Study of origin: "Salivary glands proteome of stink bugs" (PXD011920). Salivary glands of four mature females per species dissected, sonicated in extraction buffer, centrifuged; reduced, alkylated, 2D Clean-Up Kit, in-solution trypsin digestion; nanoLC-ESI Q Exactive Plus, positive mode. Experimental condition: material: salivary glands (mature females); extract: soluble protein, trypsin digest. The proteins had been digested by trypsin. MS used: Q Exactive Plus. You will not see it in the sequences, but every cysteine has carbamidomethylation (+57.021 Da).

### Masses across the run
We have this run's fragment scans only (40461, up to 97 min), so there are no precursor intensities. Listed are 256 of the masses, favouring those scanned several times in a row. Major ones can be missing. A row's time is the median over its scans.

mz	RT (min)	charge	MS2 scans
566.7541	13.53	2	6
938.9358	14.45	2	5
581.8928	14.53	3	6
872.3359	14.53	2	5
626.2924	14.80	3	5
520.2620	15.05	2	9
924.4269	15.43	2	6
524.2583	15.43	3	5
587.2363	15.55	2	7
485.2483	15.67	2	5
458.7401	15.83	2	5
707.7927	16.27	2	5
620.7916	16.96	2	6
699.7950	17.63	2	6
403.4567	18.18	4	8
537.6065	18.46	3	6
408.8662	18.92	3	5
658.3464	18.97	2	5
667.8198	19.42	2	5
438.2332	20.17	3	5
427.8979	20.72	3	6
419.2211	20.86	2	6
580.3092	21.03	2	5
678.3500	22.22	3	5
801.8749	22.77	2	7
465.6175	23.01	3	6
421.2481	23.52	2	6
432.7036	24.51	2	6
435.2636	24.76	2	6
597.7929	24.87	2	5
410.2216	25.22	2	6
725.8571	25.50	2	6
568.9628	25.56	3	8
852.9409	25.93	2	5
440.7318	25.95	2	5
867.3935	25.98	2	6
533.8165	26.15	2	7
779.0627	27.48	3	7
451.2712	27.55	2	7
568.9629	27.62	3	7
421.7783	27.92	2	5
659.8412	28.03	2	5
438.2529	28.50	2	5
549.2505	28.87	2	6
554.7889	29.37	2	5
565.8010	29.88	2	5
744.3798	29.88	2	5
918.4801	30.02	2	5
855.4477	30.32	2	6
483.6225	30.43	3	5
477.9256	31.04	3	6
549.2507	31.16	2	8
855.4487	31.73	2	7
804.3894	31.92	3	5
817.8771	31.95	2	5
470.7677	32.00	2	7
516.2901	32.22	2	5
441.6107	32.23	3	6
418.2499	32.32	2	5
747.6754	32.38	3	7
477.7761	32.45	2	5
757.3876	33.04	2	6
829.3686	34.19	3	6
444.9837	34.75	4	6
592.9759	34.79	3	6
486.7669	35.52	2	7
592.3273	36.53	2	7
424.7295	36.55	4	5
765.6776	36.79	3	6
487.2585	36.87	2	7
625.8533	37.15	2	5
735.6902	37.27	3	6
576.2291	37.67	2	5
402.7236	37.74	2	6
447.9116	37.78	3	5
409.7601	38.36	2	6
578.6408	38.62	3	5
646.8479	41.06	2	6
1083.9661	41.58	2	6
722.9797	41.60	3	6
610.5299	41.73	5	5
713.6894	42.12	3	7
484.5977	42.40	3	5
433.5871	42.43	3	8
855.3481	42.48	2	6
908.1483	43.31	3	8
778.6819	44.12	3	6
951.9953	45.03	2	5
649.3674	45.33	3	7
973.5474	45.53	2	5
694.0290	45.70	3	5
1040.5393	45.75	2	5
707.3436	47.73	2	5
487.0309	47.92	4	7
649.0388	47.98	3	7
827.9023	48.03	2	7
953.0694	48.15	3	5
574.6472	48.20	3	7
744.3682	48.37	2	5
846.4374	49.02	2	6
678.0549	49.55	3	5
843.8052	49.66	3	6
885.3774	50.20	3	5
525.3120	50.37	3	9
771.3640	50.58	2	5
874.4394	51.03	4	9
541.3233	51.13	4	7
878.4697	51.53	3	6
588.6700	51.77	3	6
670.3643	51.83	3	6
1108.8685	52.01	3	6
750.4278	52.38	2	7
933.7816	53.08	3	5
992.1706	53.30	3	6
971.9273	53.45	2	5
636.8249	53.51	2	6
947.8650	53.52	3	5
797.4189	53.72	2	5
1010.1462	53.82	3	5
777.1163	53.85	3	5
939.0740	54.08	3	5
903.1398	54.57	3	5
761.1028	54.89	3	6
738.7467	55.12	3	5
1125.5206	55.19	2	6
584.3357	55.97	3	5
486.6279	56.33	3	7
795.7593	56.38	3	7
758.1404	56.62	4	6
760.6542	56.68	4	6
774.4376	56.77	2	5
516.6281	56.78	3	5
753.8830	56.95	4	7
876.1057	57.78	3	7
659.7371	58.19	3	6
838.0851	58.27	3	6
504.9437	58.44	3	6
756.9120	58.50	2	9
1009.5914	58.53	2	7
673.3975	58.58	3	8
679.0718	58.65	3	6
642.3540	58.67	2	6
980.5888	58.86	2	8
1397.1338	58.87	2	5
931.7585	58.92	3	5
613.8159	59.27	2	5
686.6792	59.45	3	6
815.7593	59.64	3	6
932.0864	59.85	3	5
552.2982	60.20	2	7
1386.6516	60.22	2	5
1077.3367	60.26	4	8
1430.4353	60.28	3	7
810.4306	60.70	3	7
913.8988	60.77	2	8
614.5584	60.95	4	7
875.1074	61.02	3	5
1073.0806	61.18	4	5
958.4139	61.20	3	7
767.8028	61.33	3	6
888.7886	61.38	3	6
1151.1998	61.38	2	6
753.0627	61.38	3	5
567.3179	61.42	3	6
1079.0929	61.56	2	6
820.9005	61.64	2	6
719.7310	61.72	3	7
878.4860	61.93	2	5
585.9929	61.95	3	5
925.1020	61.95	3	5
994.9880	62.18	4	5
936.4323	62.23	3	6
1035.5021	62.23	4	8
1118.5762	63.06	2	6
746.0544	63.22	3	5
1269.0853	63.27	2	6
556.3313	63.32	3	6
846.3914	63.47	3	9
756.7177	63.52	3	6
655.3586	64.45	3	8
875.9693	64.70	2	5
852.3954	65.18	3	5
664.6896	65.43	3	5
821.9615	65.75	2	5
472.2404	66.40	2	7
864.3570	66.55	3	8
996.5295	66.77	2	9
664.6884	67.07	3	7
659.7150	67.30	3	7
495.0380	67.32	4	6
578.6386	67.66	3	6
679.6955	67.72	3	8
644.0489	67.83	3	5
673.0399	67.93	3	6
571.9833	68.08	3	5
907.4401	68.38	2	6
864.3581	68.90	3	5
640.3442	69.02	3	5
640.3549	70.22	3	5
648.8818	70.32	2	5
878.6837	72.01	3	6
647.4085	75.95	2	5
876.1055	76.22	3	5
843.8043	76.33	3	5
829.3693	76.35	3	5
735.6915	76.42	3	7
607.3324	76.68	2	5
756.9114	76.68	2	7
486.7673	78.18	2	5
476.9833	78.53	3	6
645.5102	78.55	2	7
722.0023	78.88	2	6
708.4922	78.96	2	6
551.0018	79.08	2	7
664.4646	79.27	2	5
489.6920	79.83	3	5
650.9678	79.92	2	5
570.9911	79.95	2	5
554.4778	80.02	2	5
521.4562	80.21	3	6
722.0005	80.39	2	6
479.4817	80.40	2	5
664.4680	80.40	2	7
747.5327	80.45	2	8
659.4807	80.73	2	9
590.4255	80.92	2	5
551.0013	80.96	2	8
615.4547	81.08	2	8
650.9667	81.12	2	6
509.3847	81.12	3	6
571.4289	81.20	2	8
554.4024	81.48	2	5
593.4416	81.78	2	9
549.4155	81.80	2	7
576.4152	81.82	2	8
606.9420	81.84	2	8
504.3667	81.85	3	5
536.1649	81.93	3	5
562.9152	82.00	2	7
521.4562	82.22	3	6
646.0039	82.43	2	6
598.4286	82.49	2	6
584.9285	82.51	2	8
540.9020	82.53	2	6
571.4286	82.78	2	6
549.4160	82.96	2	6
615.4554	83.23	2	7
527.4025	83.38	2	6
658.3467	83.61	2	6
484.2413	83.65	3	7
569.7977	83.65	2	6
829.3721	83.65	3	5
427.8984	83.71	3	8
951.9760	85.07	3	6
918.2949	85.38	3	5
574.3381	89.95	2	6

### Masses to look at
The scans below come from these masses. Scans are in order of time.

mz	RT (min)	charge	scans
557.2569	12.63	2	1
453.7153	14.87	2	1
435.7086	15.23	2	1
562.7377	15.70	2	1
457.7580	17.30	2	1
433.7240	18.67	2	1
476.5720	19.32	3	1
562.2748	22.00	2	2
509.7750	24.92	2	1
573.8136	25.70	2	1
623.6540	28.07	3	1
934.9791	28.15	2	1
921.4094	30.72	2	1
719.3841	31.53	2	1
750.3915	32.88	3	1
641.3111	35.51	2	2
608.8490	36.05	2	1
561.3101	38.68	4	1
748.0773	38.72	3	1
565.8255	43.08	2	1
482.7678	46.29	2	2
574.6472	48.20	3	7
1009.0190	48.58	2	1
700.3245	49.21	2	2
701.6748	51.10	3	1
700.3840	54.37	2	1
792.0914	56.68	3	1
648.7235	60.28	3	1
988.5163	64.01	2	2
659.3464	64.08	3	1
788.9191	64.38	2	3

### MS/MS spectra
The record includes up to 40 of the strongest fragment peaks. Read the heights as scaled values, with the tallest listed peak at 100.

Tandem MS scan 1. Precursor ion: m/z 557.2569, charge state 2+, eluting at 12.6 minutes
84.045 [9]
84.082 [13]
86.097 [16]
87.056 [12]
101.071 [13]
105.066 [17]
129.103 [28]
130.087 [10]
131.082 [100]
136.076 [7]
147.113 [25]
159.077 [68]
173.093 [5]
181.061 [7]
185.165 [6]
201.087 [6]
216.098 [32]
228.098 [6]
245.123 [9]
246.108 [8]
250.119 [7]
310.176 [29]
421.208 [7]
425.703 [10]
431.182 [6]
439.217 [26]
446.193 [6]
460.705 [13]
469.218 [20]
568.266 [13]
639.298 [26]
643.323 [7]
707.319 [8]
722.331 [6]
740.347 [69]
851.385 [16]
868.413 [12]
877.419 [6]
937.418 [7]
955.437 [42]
Fragment ions: 84.05 imm. E-H2O; 84.08 imm. K-NH3; 101.07 imm. Q; 129.10 y1-H2O; 130.09 y1-NH3; 131.08 a2; 136.08 imm. Y; 147.11 y1; 159.08 b2; 173.09 TA internal; 201.09 AE internal; 216.10 SQ internal; 228.10 b3-H2O; 246.11 b3; 310.18 y2; 421.21 y3-H2O; 425.70 y7-H2O^2; 439.22 y3; 469.22 y8-H2O^2; 568.27 y4; 639.30 y5; 722.33 y6-H2O; 740.35 y6; 851.39 y7-NH3; 868.41 y7; 937.42 y8-H2O; 955.44 y8
Peptide call: SASQTAEEYK 99%

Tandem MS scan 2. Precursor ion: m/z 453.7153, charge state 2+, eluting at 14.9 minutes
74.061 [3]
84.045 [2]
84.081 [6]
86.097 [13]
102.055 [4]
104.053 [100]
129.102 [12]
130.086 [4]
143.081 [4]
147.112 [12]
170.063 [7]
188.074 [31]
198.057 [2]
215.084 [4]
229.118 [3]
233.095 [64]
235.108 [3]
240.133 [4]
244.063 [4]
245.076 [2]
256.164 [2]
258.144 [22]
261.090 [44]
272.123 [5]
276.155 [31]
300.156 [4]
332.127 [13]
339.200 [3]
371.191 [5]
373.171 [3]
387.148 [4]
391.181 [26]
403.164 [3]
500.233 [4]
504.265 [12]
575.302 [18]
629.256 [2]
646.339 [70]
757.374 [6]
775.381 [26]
Fragment ions: 84.05 imm. E-H2O; 84.08 imm. K-NH3; 86.10 imm. L/I; 102.06 imm. E; 104.05 imm. M; 129.10 y1-H2O; 130.09 y1-NH3; 143.08 AA internal; 147.11 y1; 229.12 ID internal; 233.10 a2; 245.08 DE internal; 256.16 AAI internal; 258.14 y2-H2O; 261.09 b2; 272.12 EAA internal; 276.16 y2; 300.16 AID internal; 332.13 b3; 371.19 AAID internal; 373.17 y3-H2O; 391.18 y3; 403.16 b4; 504.27 y4; 575.30 y5; 646.34 y6; 757.37 y7-H2O; 775.38 y7
Peptide call: MEAAIDEK 99%

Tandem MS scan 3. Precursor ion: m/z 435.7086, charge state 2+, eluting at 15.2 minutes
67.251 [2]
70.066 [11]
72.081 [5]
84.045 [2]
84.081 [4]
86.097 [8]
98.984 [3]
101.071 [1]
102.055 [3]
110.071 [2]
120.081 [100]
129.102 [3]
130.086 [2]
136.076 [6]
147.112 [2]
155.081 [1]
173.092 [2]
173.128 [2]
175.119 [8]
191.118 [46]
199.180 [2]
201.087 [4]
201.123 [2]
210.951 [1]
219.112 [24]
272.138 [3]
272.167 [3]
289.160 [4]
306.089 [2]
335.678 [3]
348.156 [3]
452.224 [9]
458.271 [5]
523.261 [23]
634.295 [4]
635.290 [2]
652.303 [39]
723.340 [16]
Fragment ions: 84.05 imm. E-H2O; 102.06 imm. E; 120.08 imm. F; 136.08 imm. Y; 173.09 AE-CO internal; 175.12 y1; 191.12 a2; 201.09 AE internal; 219.11 b2; 272.14 y2-NH3; 289.16 y2; 348.16 b3; 452.22 y3; 523.26 y4; 634.30 y5-H2O; 652.30 y5; 723.34 y6
Peptide call: FAEAYNR 99%

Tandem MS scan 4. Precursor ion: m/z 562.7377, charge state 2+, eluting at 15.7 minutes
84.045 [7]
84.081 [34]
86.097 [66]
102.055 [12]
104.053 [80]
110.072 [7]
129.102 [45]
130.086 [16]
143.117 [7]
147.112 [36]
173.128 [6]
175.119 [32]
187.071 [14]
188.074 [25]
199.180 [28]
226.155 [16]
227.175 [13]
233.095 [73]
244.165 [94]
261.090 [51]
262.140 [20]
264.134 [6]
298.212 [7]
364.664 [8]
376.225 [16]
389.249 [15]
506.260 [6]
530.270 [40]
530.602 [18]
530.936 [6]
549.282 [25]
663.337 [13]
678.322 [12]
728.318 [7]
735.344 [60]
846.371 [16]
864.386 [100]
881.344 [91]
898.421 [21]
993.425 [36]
Fragment ions: 84.05 imm. E-H2O; 86.10 imm. L/I; 102.06 imm. E; 104.05 imm. M; 175.12 y1; 187.07 EG internal; 233.10 a2; 261.09 b2; 389.25 y3; 549.28 y4; 678.32 y5; 735.34 y6; 846.37 y7-H2O; 864.39 y7; 993.43 y8
Peptide call: MEEGECTLR 99%

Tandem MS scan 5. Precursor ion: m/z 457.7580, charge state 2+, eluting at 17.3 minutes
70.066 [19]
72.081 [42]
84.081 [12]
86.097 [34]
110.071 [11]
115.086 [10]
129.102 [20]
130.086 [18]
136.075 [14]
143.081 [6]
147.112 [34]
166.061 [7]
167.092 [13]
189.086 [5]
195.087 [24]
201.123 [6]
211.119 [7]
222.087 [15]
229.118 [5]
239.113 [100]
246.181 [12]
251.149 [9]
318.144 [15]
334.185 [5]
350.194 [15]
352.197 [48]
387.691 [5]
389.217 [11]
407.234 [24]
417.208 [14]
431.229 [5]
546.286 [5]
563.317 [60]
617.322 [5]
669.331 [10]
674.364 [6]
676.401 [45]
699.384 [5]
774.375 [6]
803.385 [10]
Fragment ions: 70.07 imm. P; 72.08 imm. V; 84.08 imm. K-NH3; 86.10 imm. L/I; 110.07 imm. H; 129.10 y1-H2O; 130.09 y1-NH3; 136.08 imm. Y; 147.11 y1; 211.12 a2; 239.11 b2; 246.18 y2; 251.15 HL internal; 318.14 PGY internal; 334.19 b3-H2O; 352.20 b3; 407.23 y7^2; 431.23 LPGY internal; 546.29 y5-NH3; 563.32 y5; 669.33 b6; 676.40 y6
Peptide call: THLPGYVK 99%

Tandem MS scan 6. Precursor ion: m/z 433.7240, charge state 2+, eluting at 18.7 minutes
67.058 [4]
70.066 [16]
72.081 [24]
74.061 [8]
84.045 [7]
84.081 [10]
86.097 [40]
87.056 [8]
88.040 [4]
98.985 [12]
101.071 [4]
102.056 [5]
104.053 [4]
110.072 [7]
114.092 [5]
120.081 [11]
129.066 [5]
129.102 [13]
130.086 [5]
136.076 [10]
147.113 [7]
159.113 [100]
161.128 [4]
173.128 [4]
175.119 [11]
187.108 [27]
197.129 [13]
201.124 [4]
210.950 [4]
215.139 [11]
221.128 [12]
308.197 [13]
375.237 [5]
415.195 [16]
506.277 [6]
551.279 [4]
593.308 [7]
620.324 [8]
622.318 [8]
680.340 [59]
Fragment ions: 72.08 imm. V; 86.10 imm. L/I; 104.05 imm. M; 159.11 a2; 173.13 SL-CO internal; 175.12 y1; 187.11 b2; 201.12 SL internal; 375.24 y3; 506.28 y4; 593.31 y5; 680.34 y6
Peptide call: SVSSMSLR 85% / something else 15%

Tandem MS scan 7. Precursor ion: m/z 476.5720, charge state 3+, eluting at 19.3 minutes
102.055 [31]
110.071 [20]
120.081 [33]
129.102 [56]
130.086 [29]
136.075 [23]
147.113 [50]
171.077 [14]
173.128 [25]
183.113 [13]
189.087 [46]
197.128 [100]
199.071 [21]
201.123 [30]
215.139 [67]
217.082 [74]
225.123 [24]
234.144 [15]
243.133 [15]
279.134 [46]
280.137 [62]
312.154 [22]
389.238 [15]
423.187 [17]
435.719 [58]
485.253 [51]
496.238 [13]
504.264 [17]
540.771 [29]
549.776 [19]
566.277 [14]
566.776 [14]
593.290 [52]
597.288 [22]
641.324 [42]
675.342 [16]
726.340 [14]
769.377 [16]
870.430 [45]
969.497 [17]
Fragment ions: 102.06 a1; 110.07 imm. H; 129.10 y1-H2O; 130.09 y1-NH3; 147.11 y1; 173.13 LS-CO internal; 183.11 LS-H2O internal; 189.09 SE-CO internal; 199.07 SE-H2O internal; 201.12 LS internal; 215.14 a2; 217.08 SE internal; 225.12 b2-H2O; 243.13 b2; 312.15 b3-H2O; 389.24 y3; 435.72 y7^2; 485.25 y8^2; 504.26 y4; 540.77 y9-H2O^2; 549.78 y9^2; 593.29 y10^2; 641.32 y5; 769.38 y6; 870.43 y7; 969.50 y8
Peptide call: ELSEVTQHDLEK 99%

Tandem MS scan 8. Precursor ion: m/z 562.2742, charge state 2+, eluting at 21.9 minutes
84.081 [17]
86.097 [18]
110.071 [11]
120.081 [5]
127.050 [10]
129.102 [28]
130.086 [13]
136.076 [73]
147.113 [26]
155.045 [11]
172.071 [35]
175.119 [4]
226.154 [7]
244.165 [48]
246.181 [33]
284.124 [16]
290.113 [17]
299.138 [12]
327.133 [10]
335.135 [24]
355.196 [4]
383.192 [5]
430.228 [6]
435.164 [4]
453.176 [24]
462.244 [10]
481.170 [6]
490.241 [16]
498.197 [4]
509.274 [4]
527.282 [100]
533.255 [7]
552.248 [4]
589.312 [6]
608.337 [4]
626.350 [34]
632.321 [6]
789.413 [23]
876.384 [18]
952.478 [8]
Fragment ions: 84.08 imm. K-NH3; 129.10 y1-H2O; 130.09 y1-NH3; 136.08 imm. Y; 147.11 y1; 155.05 b2-NH3; 172.07 b2; 226.15 y2-H2O; 244.17 y2; 284.12 PGE internal; 299.14 YY-CO internal; 327.13 YY internal; 335.14 b3; 355.20 y3-H2O; 383.19 VPGE internal; 430.23 y4; 481.17 b4-NH3; 498.20 b4; 509.27 y5-H2O; 527.28 y5; 608.34 y6-H2O; 626.35 y6; 789.41 y7; 952.48 y8
Peptide call: GNYYVPGEPK 99%

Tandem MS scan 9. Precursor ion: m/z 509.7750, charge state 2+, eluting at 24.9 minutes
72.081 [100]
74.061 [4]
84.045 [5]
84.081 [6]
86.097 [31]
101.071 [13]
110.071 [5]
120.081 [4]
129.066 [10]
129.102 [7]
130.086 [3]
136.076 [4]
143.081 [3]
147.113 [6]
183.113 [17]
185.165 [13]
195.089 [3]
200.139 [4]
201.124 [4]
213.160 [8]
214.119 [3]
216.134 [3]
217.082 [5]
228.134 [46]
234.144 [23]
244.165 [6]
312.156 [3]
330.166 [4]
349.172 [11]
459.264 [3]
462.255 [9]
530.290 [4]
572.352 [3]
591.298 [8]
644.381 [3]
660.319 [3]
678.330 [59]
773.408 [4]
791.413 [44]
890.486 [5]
Fragment ions: 72.08 imm. V; 84.05 imm. E-H2O; 84.08 imm. K-NH3; 86.10 imm. L/I; 101.07 a2; 129.07 b2; 129.10 y1-H2O; 130.09 y1-NH3; 147.11 y1; 183.11 LS-H2O internal; 185.17 VL-CO internal; 200.14 a3; 201.12 LS internal; 213.16 VL internal; 216.13 y2-H2O; 217.08 SE internal; 228.13 b3; 234.14 y2; 312.16 LSE-H2O internal; 330.17 LSE internal; 349.17 y3; 462.26 y4; 591.30 y5; 660.32 y6-H2O; 678.33 y6; 773.41 y7-H2O; 791.41 y7; 890.49 y8
Peptide call: GAVLSELDSK 99%

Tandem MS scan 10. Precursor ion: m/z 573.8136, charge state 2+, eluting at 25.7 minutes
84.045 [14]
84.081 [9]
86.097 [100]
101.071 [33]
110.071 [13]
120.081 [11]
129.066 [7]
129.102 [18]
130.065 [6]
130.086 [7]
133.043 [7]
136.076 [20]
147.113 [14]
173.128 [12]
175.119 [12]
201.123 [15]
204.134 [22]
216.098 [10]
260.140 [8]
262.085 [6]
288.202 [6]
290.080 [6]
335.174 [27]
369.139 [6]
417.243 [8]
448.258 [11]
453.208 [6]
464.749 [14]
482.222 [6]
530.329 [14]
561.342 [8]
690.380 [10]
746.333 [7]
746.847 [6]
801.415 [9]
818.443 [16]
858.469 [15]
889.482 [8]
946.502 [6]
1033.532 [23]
Fragment ions: 84.05 imm. E-H2O; 84.08 imm. K-NH3; 86.10 imm. L/I; 101.07 imm. Q; 129.10 y1-H2O; 130.09 y1-NH3; 147.11 y1; 173.13 a2; 201.12 b2; 204.13 y2; 216.10 SQ internal; 335.17 y3; 448.26 y4; 464.75 y8-H2O^2; 561.34 y5; 690.38 y6; 801.42 y7-NH3; 818.44 y7; 946.50 y8; 1033.53 y9
Peptide call: ISQQELIMGK 99%

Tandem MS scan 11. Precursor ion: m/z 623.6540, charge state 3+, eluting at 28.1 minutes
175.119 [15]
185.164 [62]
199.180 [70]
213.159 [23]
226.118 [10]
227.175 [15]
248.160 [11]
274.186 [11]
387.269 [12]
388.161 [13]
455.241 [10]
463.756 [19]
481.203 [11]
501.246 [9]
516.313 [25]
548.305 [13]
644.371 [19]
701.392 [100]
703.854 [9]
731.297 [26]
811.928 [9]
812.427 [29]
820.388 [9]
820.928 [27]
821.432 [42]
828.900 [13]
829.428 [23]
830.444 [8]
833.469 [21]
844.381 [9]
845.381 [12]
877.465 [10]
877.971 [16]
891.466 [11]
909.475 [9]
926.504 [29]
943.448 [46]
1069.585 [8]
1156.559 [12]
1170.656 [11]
Fragment ions: -
Peptide call: no confident match

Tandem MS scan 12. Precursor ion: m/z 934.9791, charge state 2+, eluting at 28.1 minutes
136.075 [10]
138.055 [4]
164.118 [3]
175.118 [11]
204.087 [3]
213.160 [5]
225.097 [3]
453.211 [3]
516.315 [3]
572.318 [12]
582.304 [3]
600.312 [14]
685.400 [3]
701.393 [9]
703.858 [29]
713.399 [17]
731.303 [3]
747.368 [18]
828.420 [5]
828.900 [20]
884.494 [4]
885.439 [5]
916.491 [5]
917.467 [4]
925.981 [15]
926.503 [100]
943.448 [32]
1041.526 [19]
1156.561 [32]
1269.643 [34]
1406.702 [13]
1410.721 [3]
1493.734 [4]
Fragment ions: -
Peptide call: unknown

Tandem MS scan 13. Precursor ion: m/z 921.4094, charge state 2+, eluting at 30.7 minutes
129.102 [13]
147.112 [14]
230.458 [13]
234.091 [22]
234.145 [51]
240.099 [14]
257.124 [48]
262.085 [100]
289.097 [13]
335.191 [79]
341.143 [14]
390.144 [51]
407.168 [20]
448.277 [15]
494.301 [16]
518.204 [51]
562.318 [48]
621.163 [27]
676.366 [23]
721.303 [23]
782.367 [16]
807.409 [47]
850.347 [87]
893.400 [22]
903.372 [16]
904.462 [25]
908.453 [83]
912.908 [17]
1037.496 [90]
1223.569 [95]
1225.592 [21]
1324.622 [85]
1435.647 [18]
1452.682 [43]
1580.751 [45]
Fragment ions: 129.10 y1-H2O; 147.11 y1; 234.09 a2; 234.15 y2; 257.12 QQ internal; 262.09 b2; 289.10 CQ internal; 335.19 y3; 390.14 b3; 448.28 y4; 518.20 b4; 562.32 y5; 676.37 y6; 782.37 y13-NH3^2; 807.41 y7; 908.45 y8; 912.91 p-NH3^2; 1037.50 y9; 1223.57 y10; 1324.62 y11; 1435.65 y12-NH3; 1452.68 y12; 1580.75 y13
Peptide call: TCQQTWETMNNLTSK 99%

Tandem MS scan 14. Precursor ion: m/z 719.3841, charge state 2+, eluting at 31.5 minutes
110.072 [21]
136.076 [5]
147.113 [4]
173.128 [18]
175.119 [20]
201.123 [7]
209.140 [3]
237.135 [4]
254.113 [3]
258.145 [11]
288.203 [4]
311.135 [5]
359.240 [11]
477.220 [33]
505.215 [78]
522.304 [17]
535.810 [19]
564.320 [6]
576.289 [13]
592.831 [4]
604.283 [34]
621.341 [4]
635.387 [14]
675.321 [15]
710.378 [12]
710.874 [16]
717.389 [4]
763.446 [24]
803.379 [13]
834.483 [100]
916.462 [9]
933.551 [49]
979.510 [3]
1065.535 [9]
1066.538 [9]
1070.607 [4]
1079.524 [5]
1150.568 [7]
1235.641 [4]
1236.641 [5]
Fragment ions: 110.07 imm. H; 136.08 imm. Y; 175.12 y1; 209.14 HV-CO internal; 237.14 HV internal; 254.11 b3; 288.20 y2; 311.14 b4; 359.24 y3; 477.22 a6; 505.22 b6; 522.30 y4; 535.81 y9^2; 564.32 y10^2; 576.29 a7; 592.83 y11^2; 604.28 b7; 621.34 y12^2; 635.39 y5; 675.32 b8; 710.38 p-H2O^2; 710.87 p-NH3^2; 763.45 y6; 803.38 b9; 834.48 y7; 916.46 b10; 933.55 y8; 1070.61 y9; 1079.52 b11; 1150.57 b12
Peptide call: VN[Ammonia-loss]GGGHVAQIYAIR 75% / something else 25%

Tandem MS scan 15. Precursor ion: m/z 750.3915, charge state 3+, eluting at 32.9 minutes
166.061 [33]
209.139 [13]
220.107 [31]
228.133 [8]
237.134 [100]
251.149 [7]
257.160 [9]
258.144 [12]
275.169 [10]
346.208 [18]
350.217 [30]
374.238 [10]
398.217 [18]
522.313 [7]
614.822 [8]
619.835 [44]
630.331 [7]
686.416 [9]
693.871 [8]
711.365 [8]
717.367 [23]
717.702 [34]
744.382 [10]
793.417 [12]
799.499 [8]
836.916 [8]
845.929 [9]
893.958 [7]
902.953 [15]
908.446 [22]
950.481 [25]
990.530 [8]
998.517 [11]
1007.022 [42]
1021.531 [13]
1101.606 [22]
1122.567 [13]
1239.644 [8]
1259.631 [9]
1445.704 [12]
Fragment ions: 209.14 a2; 228.13 LN internal; 237.13 b2; 251.15 HL internal; 257.16 y2-H2O; 258.14 y2-NH3; 275.17 y2; 346.21 y3; 350.22 b3; 614.82 b11^2; 717.37 y19^3; 717.70 y19^3+i; 744.38 p-H2O^3; 793.42 y7; 836.92 y15^2; 845.93 b15^2; 902.95 b16^2; 908.45 y8; 950.48 y17^2; 990.53 b9; 998.52 y18-NH3^2; 1007.02 y18^2; 1021.53 y9; 1122.57 y10; 1259.63 y11; 1445.70 y13
Peptide call: VHLNIQVGEHTIDYANVAQK 99%

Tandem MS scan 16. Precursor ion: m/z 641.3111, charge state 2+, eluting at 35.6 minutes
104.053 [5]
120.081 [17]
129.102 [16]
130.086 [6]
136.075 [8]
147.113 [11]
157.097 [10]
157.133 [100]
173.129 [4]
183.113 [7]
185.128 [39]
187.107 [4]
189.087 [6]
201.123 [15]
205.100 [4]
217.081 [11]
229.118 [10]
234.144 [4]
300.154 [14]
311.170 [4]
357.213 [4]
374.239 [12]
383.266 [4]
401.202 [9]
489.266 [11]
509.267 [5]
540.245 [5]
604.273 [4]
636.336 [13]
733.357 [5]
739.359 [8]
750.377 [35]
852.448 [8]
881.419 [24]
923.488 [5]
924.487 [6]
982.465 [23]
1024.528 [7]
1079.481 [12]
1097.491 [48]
Fragment ions: 104.05 imm. M; 120.08 imm. F; 129.10 y1-H2O; 130.09 y1-NH3; 147.11 y1; 157.13 a2; 185.13 b2; 189.09 DT-CO internal; 201.12 LD-CO internal; 217.08 DT internal; 229.12 LD internal; 300.15 b3; 357.21 y3-NH3; 374.24 y3; 401.20 b4; 489.27 y4; 540.25 y9-H2O^2; 636.34 y5; 733.36 y6-NH3; 750.38 y6; 881.42 y7; 982.47 y8; 1079.48 y9-H2O; 1097.49 y9
Peptide call: ALDTMNFDNLK 99%

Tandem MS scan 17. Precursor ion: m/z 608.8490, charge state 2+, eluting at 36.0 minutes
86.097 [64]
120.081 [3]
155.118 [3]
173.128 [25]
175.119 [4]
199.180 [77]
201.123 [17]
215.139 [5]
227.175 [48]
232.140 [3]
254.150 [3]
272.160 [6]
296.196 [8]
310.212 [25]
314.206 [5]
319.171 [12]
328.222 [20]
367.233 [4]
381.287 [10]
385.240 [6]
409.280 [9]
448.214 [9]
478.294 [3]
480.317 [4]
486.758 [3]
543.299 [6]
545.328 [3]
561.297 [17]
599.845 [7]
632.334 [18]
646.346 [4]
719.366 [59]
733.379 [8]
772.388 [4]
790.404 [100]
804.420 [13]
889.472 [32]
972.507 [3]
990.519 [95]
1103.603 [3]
Fragment ions: 86.10 imm. L/I; 173.13 TV-CO internal; 175.12 y1; 199.18 a2; 201.12 TV internal; 215.14 LT internal; 227.18 b2; 232.14 y2; 254.15 TVA-H2O internal; 272.16 TVA internal; 296.20 LTV-H2O internal; 310.21 b3-H2O; 314.21 LTV internal; 319.17 y3; 328.22 b3; 385.24 LTVA internal; 409.28 b4-H2O; 448.21 y4; 480.32 b5-H2O; 486.76 y10-H2O^2; 543.30 y11-H2O^2; 561.30 y5; 599.85 p-H2O^2; 632.33 y6; 719.37 y7; 772.39 y8-H2O; 790.40 y8; 889.47 y9; 972.51 y10-H2O; 990.52 y10; 1103.60 y11
Peptide call: LLTVASALESGR 99%

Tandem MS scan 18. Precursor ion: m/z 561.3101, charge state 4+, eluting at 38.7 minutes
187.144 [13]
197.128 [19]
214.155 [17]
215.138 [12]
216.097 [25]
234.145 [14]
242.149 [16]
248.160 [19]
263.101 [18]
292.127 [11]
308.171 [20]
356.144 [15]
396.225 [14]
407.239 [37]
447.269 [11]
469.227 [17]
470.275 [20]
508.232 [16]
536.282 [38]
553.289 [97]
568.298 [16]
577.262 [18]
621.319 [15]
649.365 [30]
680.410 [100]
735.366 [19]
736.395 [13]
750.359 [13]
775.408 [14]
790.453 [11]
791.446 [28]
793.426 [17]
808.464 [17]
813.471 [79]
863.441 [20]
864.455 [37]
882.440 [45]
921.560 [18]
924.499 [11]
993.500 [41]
Fragment ions: 187.14 TL-CO internal; 197.13 TL-H2O internal; 214.16 LQ-CO internal; 215.14 TL internal; 216.10 NT internal; 234.15 y2; 242.15 LQ internal; 308.17 b3; 396.23 y7-NH3^2; 407.24 b4; 447.27 PIHV internal; 470.28 y4; 536.28 b5; 680.41 y6; 775.41 b8-H2O; 790.45 y7-H2O; 791.45 y7-NH3; 793.43 b8; 808.46 y7; 864.46 b9; 921.56 y8; 993.50 b10
Peptide call: GIHVEVSAAELNTLQPIHVSK 99%

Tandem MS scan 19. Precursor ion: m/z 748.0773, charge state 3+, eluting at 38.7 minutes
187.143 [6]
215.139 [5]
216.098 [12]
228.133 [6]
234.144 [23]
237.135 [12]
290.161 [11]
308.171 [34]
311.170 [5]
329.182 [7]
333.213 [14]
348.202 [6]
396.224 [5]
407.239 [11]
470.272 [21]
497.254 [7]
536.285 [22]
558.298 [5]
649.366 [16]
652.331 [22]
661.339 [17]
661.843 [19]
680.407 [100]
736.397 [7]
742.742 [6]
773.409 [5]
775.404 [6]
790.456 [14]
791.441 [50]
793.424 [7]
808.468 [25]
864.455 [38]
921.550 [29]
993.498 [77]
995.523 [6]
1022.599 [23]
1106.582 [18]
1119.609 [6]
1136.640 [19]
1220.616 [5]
The same neutral mass as scan 18, in a different charge state and at about the same time. Shared peaks include scan 18's b8, b9, b10, y2, y4, y6, y7 and y8.
Fragment ions: 187.14 TL-CO internal; 215.14 TL internal; 216.10 NT internal; 228.13 LN internal; 234.14 y2; 237.14 HV internal; 290.16 b3-H2O; 308.17 b3; 311.17 LNT-H2O internal; 329.18 LNT internal; 333.21 y3; 348.20 PIH internal; 396.22 y7-NH3^2; 407.24 b4; 470.27 y4; 497.25 b10^2; 536.29 b5; 652.33 b13-H2O^2; 661.34 b13^2; 661.84 b13^2+i; 680.41 y6; 775.40 b8-H2O; 790.46 y7-H2O; 791.44 y7-NH3; 793.42 b8; 808.47 y7; 864.46 b9; 921.55 y8; 993.50 b10; 1022.60 y9; 1106.58 b11; 1119.61 y10-NH3; 1136.64 y10; 1220.62 b12
Peptide call: GIHVEVSAAELNTLQPIHVSK 99%

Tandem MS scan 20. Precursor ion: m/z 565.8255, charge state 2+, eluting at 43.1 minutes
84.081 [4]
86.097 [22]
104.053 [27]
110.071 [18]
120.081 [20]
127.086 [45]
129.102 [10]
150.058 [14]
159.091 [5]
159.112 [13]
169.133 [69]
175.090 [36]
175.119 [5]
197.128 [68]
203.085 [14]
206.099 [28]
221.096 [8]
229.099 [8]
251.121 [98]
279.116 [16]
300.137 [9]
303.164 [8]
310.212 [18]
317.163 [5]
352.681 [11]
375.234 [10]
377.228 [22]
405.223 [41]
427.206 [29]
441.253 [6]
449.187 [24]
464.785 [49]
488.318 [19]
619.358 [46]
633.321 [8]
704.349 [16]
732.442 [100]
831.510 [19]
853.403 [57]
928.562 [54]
Fragment ions: 86.10 imm. L/I; 104.05 imm. M; 175.09 a2; 175.12 y1; 203.09 b2; 300.14 b3; 310.21 PVI internal; 375.23 y3; 441.25 MPVI internal; 464.79 y8^2; 488.32 y4; 619.36 y5; 732.44 y6; 831.51 y7; 928.56 y8
Peptide call: AMPVIMIVTR 99%

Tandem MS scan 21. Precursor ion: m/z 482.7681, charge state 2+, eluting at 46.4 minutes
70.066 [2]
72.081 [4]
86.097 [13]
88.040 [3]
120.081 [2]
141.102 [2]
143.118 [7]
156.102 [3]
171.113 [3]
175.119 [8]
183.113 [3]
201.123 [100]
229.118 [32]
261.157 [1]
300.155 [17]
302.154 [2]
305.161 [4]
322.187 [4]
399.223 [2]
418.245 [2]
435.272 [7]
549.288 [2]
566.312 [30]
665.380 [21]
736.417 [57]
Fragment ions: 72.08 imm. V; 86.10 imm. L/I; 88.04 a1; 120.08 imm. F; 143.12 AV-CO internal; 171.11 AV internal; 175.12 y1; 201.12 a2; 229.12 b2; 261.16 LF internal; 300.16 b3; 302.15 AVM internal; 305.16 y2-NH3; 322.19 y2; 399.22 b4; 418.25 y3-NH3; 435.27 y3; 549.29 y4-NH3; 566.31 y4; 665.38 y5; 736.42 y6
Peptide call: DIAVMLFR 99%

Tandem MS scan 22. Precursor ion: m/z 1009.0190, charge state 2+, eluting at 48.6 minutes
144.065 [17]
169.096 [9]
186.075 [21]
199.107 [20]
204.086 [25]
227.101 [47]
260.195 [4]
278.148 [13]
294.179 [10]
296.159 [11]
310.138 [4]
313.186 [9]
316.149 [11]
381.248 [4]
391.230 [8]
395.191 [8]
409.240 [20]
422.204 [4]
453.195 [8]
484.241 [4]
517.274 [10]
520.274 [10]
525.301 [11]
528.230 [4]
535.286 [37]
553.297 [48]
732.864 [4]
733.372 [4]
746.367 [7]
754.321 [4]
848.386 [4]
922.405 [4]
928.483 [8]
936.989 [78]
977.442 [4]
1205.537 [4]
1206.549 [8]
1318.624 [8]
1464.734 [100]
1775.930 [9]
Fragment ions: 199.11 PT internal; 260.20 y2; 278.15 PPT-H2O internal; 296.16 PPT internal; 409.24 PPTI internal; 422.20 b5-H2O; 525.30 a6; 535.29 b6-H2O; 553.30 b6; 732.86 y13^2; 733.37 y13^2+i; 928.48 y17-NH3^2; 936.99 y17^2; 1464.73 y13; 1775.93 y16
Peptide call: GSPPTIPGNSTLMFEVELK 60% / something else 40%

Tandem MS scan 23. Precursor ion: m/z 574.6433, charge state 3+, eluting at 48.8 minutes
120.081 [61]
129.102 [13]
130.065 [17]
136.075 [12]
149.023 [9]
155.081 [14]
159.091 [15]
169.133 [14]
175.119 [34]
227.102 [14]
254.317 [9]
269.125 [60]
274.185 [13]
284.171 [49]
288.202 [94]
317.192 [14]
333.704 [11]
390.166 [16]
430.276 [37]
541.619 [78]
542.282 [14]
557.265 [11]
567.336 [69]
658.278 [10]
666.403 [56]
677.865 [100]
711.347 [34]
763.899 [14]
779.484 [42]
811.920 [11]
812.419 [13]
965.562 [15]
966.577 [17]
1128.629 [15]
Fragment ions: 136.08 imm. Y; 155.08 PG internal; 159.09 imm. W; 169.13 a2; 175.12 y1; 227.10 PE internal; 269.13 PGN internal; 284.17 y5^2; 317.19 y3; 333.70 y6^2; 390.17 PEY internal; 430.28 y4; 541.62 y14^3; 567.34 y5; 658.28 PGNPEY internal; 666.40 y6; 677.87 y11^2; 779.48 y7; 811.92 y14^2; 812.42 y14^2+i; 965.56 y8; 1128.63 y9
Peptide call: VPGNPEYWLVHLAAR 99%

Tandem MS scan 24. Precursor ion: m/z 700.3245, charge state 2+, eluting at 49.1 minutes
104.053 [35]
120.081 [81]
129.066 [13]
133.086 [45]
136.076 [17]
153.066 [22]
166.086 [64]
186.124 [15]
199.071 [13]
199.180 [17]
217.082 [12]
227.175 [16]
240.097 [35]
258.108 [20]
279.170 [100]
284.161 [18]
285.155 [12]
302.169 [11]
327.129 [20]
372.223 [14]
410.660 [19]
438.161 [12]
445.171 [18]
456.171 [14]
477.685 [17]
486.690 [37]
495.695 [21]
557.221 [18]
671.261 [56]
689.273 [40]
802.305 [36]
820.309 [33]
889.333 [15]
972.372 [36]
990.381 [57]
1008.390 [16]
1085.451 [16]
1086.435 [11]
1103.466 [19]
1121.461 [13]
Fragment ions: 104.05 imm. M; 120.08 imm. F; 166.09 y1; 199.07 SE-H2O internal; 199.18 LL-CO internal; 217.08 SE internal; 227.18 LL internal; 240.10 b2-H2O; 258.11 b2; 279.17 y2; 284.16 STL-H2O internal; 302.17 STL internal; 327.13 b3-H2O; 456.17 b4-H2O; 557.22 b5-H2O; 671.26 b7-H2O; 689.27 b7; 802.31 b8-H2O; 820.31 b8; 889.33 b9-H2O; 990.38 b10-H2O; 1008.39 b10; 1103.47 b11-H2O
Peptide call: EQSETGGMSTLLF 99%

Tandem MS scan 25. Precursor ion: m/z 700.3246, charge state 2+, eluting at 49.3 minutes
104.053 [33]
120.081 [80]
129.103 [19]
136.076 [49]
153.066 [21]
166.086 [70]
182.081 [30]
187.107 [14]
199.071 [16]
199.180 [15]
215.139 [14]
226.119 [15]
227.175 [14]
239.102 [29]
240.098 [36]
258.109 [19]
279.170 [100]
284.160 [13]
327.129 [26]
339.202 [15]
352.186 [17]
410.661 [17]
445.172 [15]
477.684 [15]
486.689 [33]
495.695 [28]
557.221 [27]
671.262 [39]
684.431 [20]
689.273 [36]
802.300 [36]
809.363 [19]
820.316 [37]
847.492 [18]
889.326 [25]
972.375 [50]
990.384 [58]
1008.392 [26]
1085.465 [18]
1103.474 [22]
Same precursor as scan 24 and at about the same time. Shared peaks include scan 24's b2, b7, b8, b10, y1 and y2.
Fragment ions: 104.05 imm. M; 120.08 imm. F; 166.09 y1; 199.18 LL-CO internal; 215.14 TL internal; 227.18 LL internal; 240.10 b2-H2O; 258.11 b2; 279.17 y2; 327.13 b3-H2O; 557.22 b5-H2O; 671.26 b7-H2O; 689.27 b7; 802.30 b8-H2O; 820.32 b8; 990.38 b10-H2O; 1008.39 b10; 1103.47 b11-H2O
Peptide call: EQSETGGMSTLLF 99%

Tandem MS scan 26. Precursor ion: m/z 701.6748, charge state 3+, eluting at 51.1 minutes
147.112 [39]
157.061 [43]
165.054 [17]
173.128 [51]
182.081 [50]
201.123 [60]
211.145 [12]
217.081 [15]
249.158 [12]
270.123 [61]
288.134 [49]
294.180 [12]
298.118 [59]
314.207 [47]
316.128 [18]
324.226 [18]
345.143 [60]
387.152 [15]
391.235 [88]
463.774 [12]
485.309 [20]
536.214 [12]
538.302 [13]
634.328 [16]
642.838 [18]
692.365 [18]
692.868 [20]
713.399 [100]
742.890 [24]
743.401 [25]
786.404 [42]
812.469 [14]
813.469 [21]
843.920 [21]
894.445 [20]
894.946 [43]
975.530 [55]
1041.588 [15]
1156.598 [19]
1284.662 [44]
Fragment ions: 147.11 y1; 217.08 TD internal; 288.13 a2; 294.18 y2; 298.12 b2-H2O; 316.13 b2; 391.24 y3; 463.77 y7^2; 538.30 y4; 634.33 y10-NH3^2; 642.84 y10^2; 692.37 y11^2; 692.87 y11^2+i; 742.89 y12^2; 786.40 y13^2; 813.47 y6; 843.92 y14^2; 894.45 y15^2; 1041.59 y8; 1156.60 y9; 1284.66 y10
Peptide call: EWTDSTVQDDIKFFPFK 99%
Further peaks fit a co-eluting peptide: SIIIYVPMPQLK [z=2] - 201.12 b2; 314.21 b3; 485.31 y4; 713.40 y6; 812.47 y7; 975.53 y8

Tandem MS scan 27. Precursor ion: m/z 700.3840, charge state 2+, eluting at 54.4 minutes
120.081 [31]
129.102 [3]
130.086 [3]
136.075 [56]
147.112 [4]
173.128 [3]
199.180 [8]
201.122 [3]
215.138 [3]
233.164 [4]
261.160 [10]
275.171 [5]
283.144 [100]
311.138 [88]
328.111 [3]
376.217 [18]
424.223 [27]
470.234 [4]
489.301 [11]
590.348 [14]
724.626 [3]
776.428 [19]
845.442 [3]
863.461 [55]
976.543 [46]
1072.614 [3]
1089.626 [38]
Fragment ions: 120.08 imm. F; 129.10 y1-H2O; 130.09 y1-NH3; 136.08 imm. Y; 147.11 y1; 173.13 LS-CO internal; 201.12 LS internal; 215.14 TL internal; 233.16 FL-CO internal; 261.16 FL internal; 275.17 y2; 283.14 a2; 311.14 b2; 376.22 y3; 424.22 b3; 489.30 y4; 590.35 y5; 776.43 y6; 845.44 y7-H2O; 863.46 y7; 976.54 y8; 1089.63 y9
Peptide call: YFLLSWTLTQK 99%

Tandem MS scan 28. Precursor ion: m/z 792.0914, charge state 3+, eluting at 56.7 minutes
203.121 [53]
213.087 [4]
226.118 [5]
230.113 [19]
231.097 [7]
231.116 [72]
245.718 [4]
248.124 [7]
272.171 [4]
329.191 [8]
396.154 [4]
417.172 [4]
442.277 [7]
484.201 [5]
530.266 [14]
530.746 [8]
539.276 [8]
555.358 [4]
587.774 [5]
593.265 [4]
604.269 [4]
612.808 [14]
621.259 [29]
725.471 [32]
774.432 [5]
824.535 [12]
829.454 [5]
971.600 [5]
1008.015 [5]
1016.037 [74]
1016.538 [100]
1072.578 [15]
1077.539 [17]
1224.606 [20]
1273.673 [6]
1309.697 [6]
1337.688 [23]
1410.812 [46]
Fragment ions: 203.12 a2; 213.09 PD internal; 226.12 PQ internal; 231.12 b2; 272.17 y2; 329.19 y3; 396.15 EEH internal; 442.28 y4; 484.20 PQEE internal; 555.36 y5; 621.26 PQEEH internal; 725.47 y7; 774.43 y14^2; 824.54 y8; 971.60 y9; 1016.04 y18^2; 1016.54 y18^2+i; 1072.58 y19^2; 1410.81 y13
Peptide call: VMIPQEEHPDINFVGLLIGPR 99%

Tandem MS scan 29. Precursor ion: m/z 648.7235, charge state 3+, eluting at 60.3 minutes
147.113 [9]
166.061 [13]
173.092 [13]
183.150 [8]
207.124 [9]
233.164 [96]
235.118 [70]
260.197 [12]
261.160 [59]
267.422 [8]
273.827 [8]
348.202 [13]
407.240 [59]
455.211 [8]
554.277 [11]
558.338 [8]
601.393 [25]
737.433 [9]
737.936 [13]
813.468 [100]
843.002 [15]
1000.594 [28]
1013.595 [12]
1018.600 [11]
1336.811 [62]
Fragment ions: 147.11 y1; 207.12 PH-CO internal; 233.16 a2; 235.12 PH internal; 260.20 y2; 261.16 b2; 348.20 LPH internal; 407.24 y7^2; 455.21 PDLE internal; 558.34 PHPII internal; 601.39 y5; 737.43 y13^2; 737.94 y13^2+i; 813.47 y7; 1000.59 b9-H2O; 1013.60 y9; 1018.60 b9; 1336.81 y12
Peptide call: LFLPHPIISLPDLEVLK 99%

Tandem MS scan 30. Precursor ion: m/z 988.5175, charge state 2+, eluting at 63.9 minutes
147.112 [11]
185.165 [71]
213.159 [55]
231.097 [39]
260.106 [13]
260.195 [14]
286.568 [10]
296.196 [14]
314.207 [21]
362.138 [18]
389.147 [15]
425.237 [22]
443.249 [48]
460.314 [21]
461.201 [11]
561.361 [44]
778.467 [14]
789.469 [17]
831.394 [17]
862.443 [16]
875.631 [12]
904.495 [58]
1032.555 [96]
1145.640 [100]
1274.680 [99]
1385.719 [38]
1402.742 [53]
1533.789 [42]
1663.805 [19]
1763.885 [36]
Fragment ions: 147.11 y1; 185.17 a2; 213.16 b2; 231.10 TE internal; 260.11 MQ internal; 260.20 y2; 296.20 b3-H2O; 314.21 b3; 362.14 TEM internal; 389.15 EMQ internal; 425.24 b4-H2O; 443.25 b4; 460.31 y4; 561.36 y5; 789.47 y7; 831.39 b7; 904.50 y8; 1032.56 y9; 1145.64 y10; 1274.68 y11; 1385.72 y12-NH3; 1402.74 y12; 1533.79 y13; 1763.89 y15
Peptide call: VITEMQELQDEVTSLLK 99%

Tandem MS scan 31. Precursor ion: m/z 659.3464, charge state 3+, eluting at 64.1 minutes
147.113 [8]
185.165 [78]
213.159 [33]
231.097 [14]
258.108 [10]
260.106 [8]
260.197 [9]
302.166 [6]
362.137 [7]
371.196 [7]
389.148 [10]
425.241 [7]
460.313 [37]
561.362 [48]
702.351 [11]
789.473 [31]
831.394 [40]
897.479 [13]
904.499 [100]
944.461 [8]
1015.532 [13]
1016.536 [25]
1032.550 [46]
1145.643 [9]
Same neutral mass as scan 30, in a different charge state and at about the same time. Recurring here: that scan's y1, y2, y4, y5, y7, y8, y9 and y10.
Fragment ions: 147.11 y1; 185.17 a2; 213.16 b2; 231.10 TE internal; 258.11 QE internal; 260.11 MQ internal; 260.20 y2; 362.14 TEM internal; 389.15 EMQ internal; 425.24 b4-H2O; 460.31 y4; 561.36 y5; 702.35 b6; 789.47 y7; 831.39 b7; 904.50 y8; 1015.53 y9-NH3; 1032.55 y9; 1145.64 y10
Peptide call: VITEMQELQDEVTSLLK 99%

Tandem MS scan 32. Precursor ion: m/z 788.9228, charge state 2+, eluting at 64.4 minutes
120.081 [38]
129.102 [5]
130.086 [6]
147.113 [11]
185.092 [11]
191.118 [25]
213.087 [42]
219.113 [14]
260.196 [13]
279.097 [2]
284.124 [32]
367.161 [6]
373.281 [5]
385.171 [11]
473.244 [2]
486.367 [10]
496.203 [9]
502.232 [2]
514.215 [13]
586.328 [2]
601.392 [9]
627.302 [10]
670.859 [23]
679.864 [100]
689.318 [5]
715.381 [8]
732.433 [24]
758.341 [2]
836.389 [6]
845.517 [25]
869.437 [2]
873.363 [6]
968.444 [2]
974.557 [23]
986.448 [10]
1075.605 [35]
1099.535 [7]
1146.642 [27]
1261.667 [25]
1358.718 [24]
Fragment ions: 120.08 imm. F; 129.10 y1-H2O; 130.09 y1-NH3; 147.11 y1; 185.09 PD-CO internal; 191.12 a2; 213.09 PD internal; 219.11 b2; 260.20 y2; 284.12 APD internal; 373.28 y3; 385.17 PDAT internal; 473.24 IMDL internal; 486.37 y4; 502.23 b5; 514.22 PDATE internal; 601.39 y5; 627.30 PDATEI internal; 670.86 y12-H2O^2; 679.86 y12^2; 715.38 y13^2; 732.43 y6; 845.52 y7; 974.56 y8; 1075.61 y9; 1146.64 y10; 1261.67 y11; 1358.72 y12
Peptide call: FAPDATEIMDLLLK 90%

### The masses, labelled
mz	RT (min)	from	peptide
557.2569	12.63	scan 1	SASQTAEEYK
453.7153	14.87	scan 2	MEAAIDEK
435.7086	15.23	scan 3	FAEAYNR
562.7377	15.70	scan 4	MEEGECTLR
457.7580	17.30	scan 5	THLPGYVK
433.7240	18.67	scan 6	SVSSMSLR
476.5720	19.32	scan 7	ELSEVTQHDLEK
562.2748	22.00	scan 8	GNYYVPGEPK
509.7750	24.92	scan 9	GAVLSELDSK
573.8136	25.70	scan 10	ISQQELIMGK
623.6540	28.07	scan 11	unlabelled
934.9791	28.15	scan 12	unlabelled
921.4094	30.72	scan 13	TCQQTWETMNNLTSK
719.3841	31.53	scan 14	VN[Ammonia-loss]GGGHVAQIYAIR (uncertain)
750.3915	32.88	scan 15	VHLNIQVGEHTIDYANVAQK
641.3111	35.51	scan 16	ALDTMNFDNLK
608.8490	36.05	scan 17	LLTVASALESGR
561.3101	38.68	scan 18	GIHVEVSAAELNTLQPIHVSK
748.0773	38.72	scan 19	GIHVEVSAAELNTLQPIHVSK
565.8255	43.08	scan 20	AMPVIMIVTR
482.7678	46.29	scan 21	DIAVMLFR
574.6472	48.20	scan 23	VPGNPEYWLVHLAAR
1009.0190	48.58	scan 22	GSPPTIPGNSTLMFEVELK (uncertain)
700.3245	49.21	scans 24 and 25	EQSETGGMSTLLF
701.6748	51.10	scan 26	EWTDSTVQDDIKFFPFK
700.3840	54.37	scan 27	YFLLSWTLTQK
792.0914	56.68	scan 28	VMIPQEEHPDINFVGLLIGPR
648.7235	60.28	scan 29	LFLPHPIISLPDLEVLK
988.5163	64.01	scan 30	VITEMQELQDEVTSLLK
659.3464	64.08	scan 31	VITEMQELQDEVTSLLK
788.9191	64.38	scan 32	FAPDATEIMDLLLK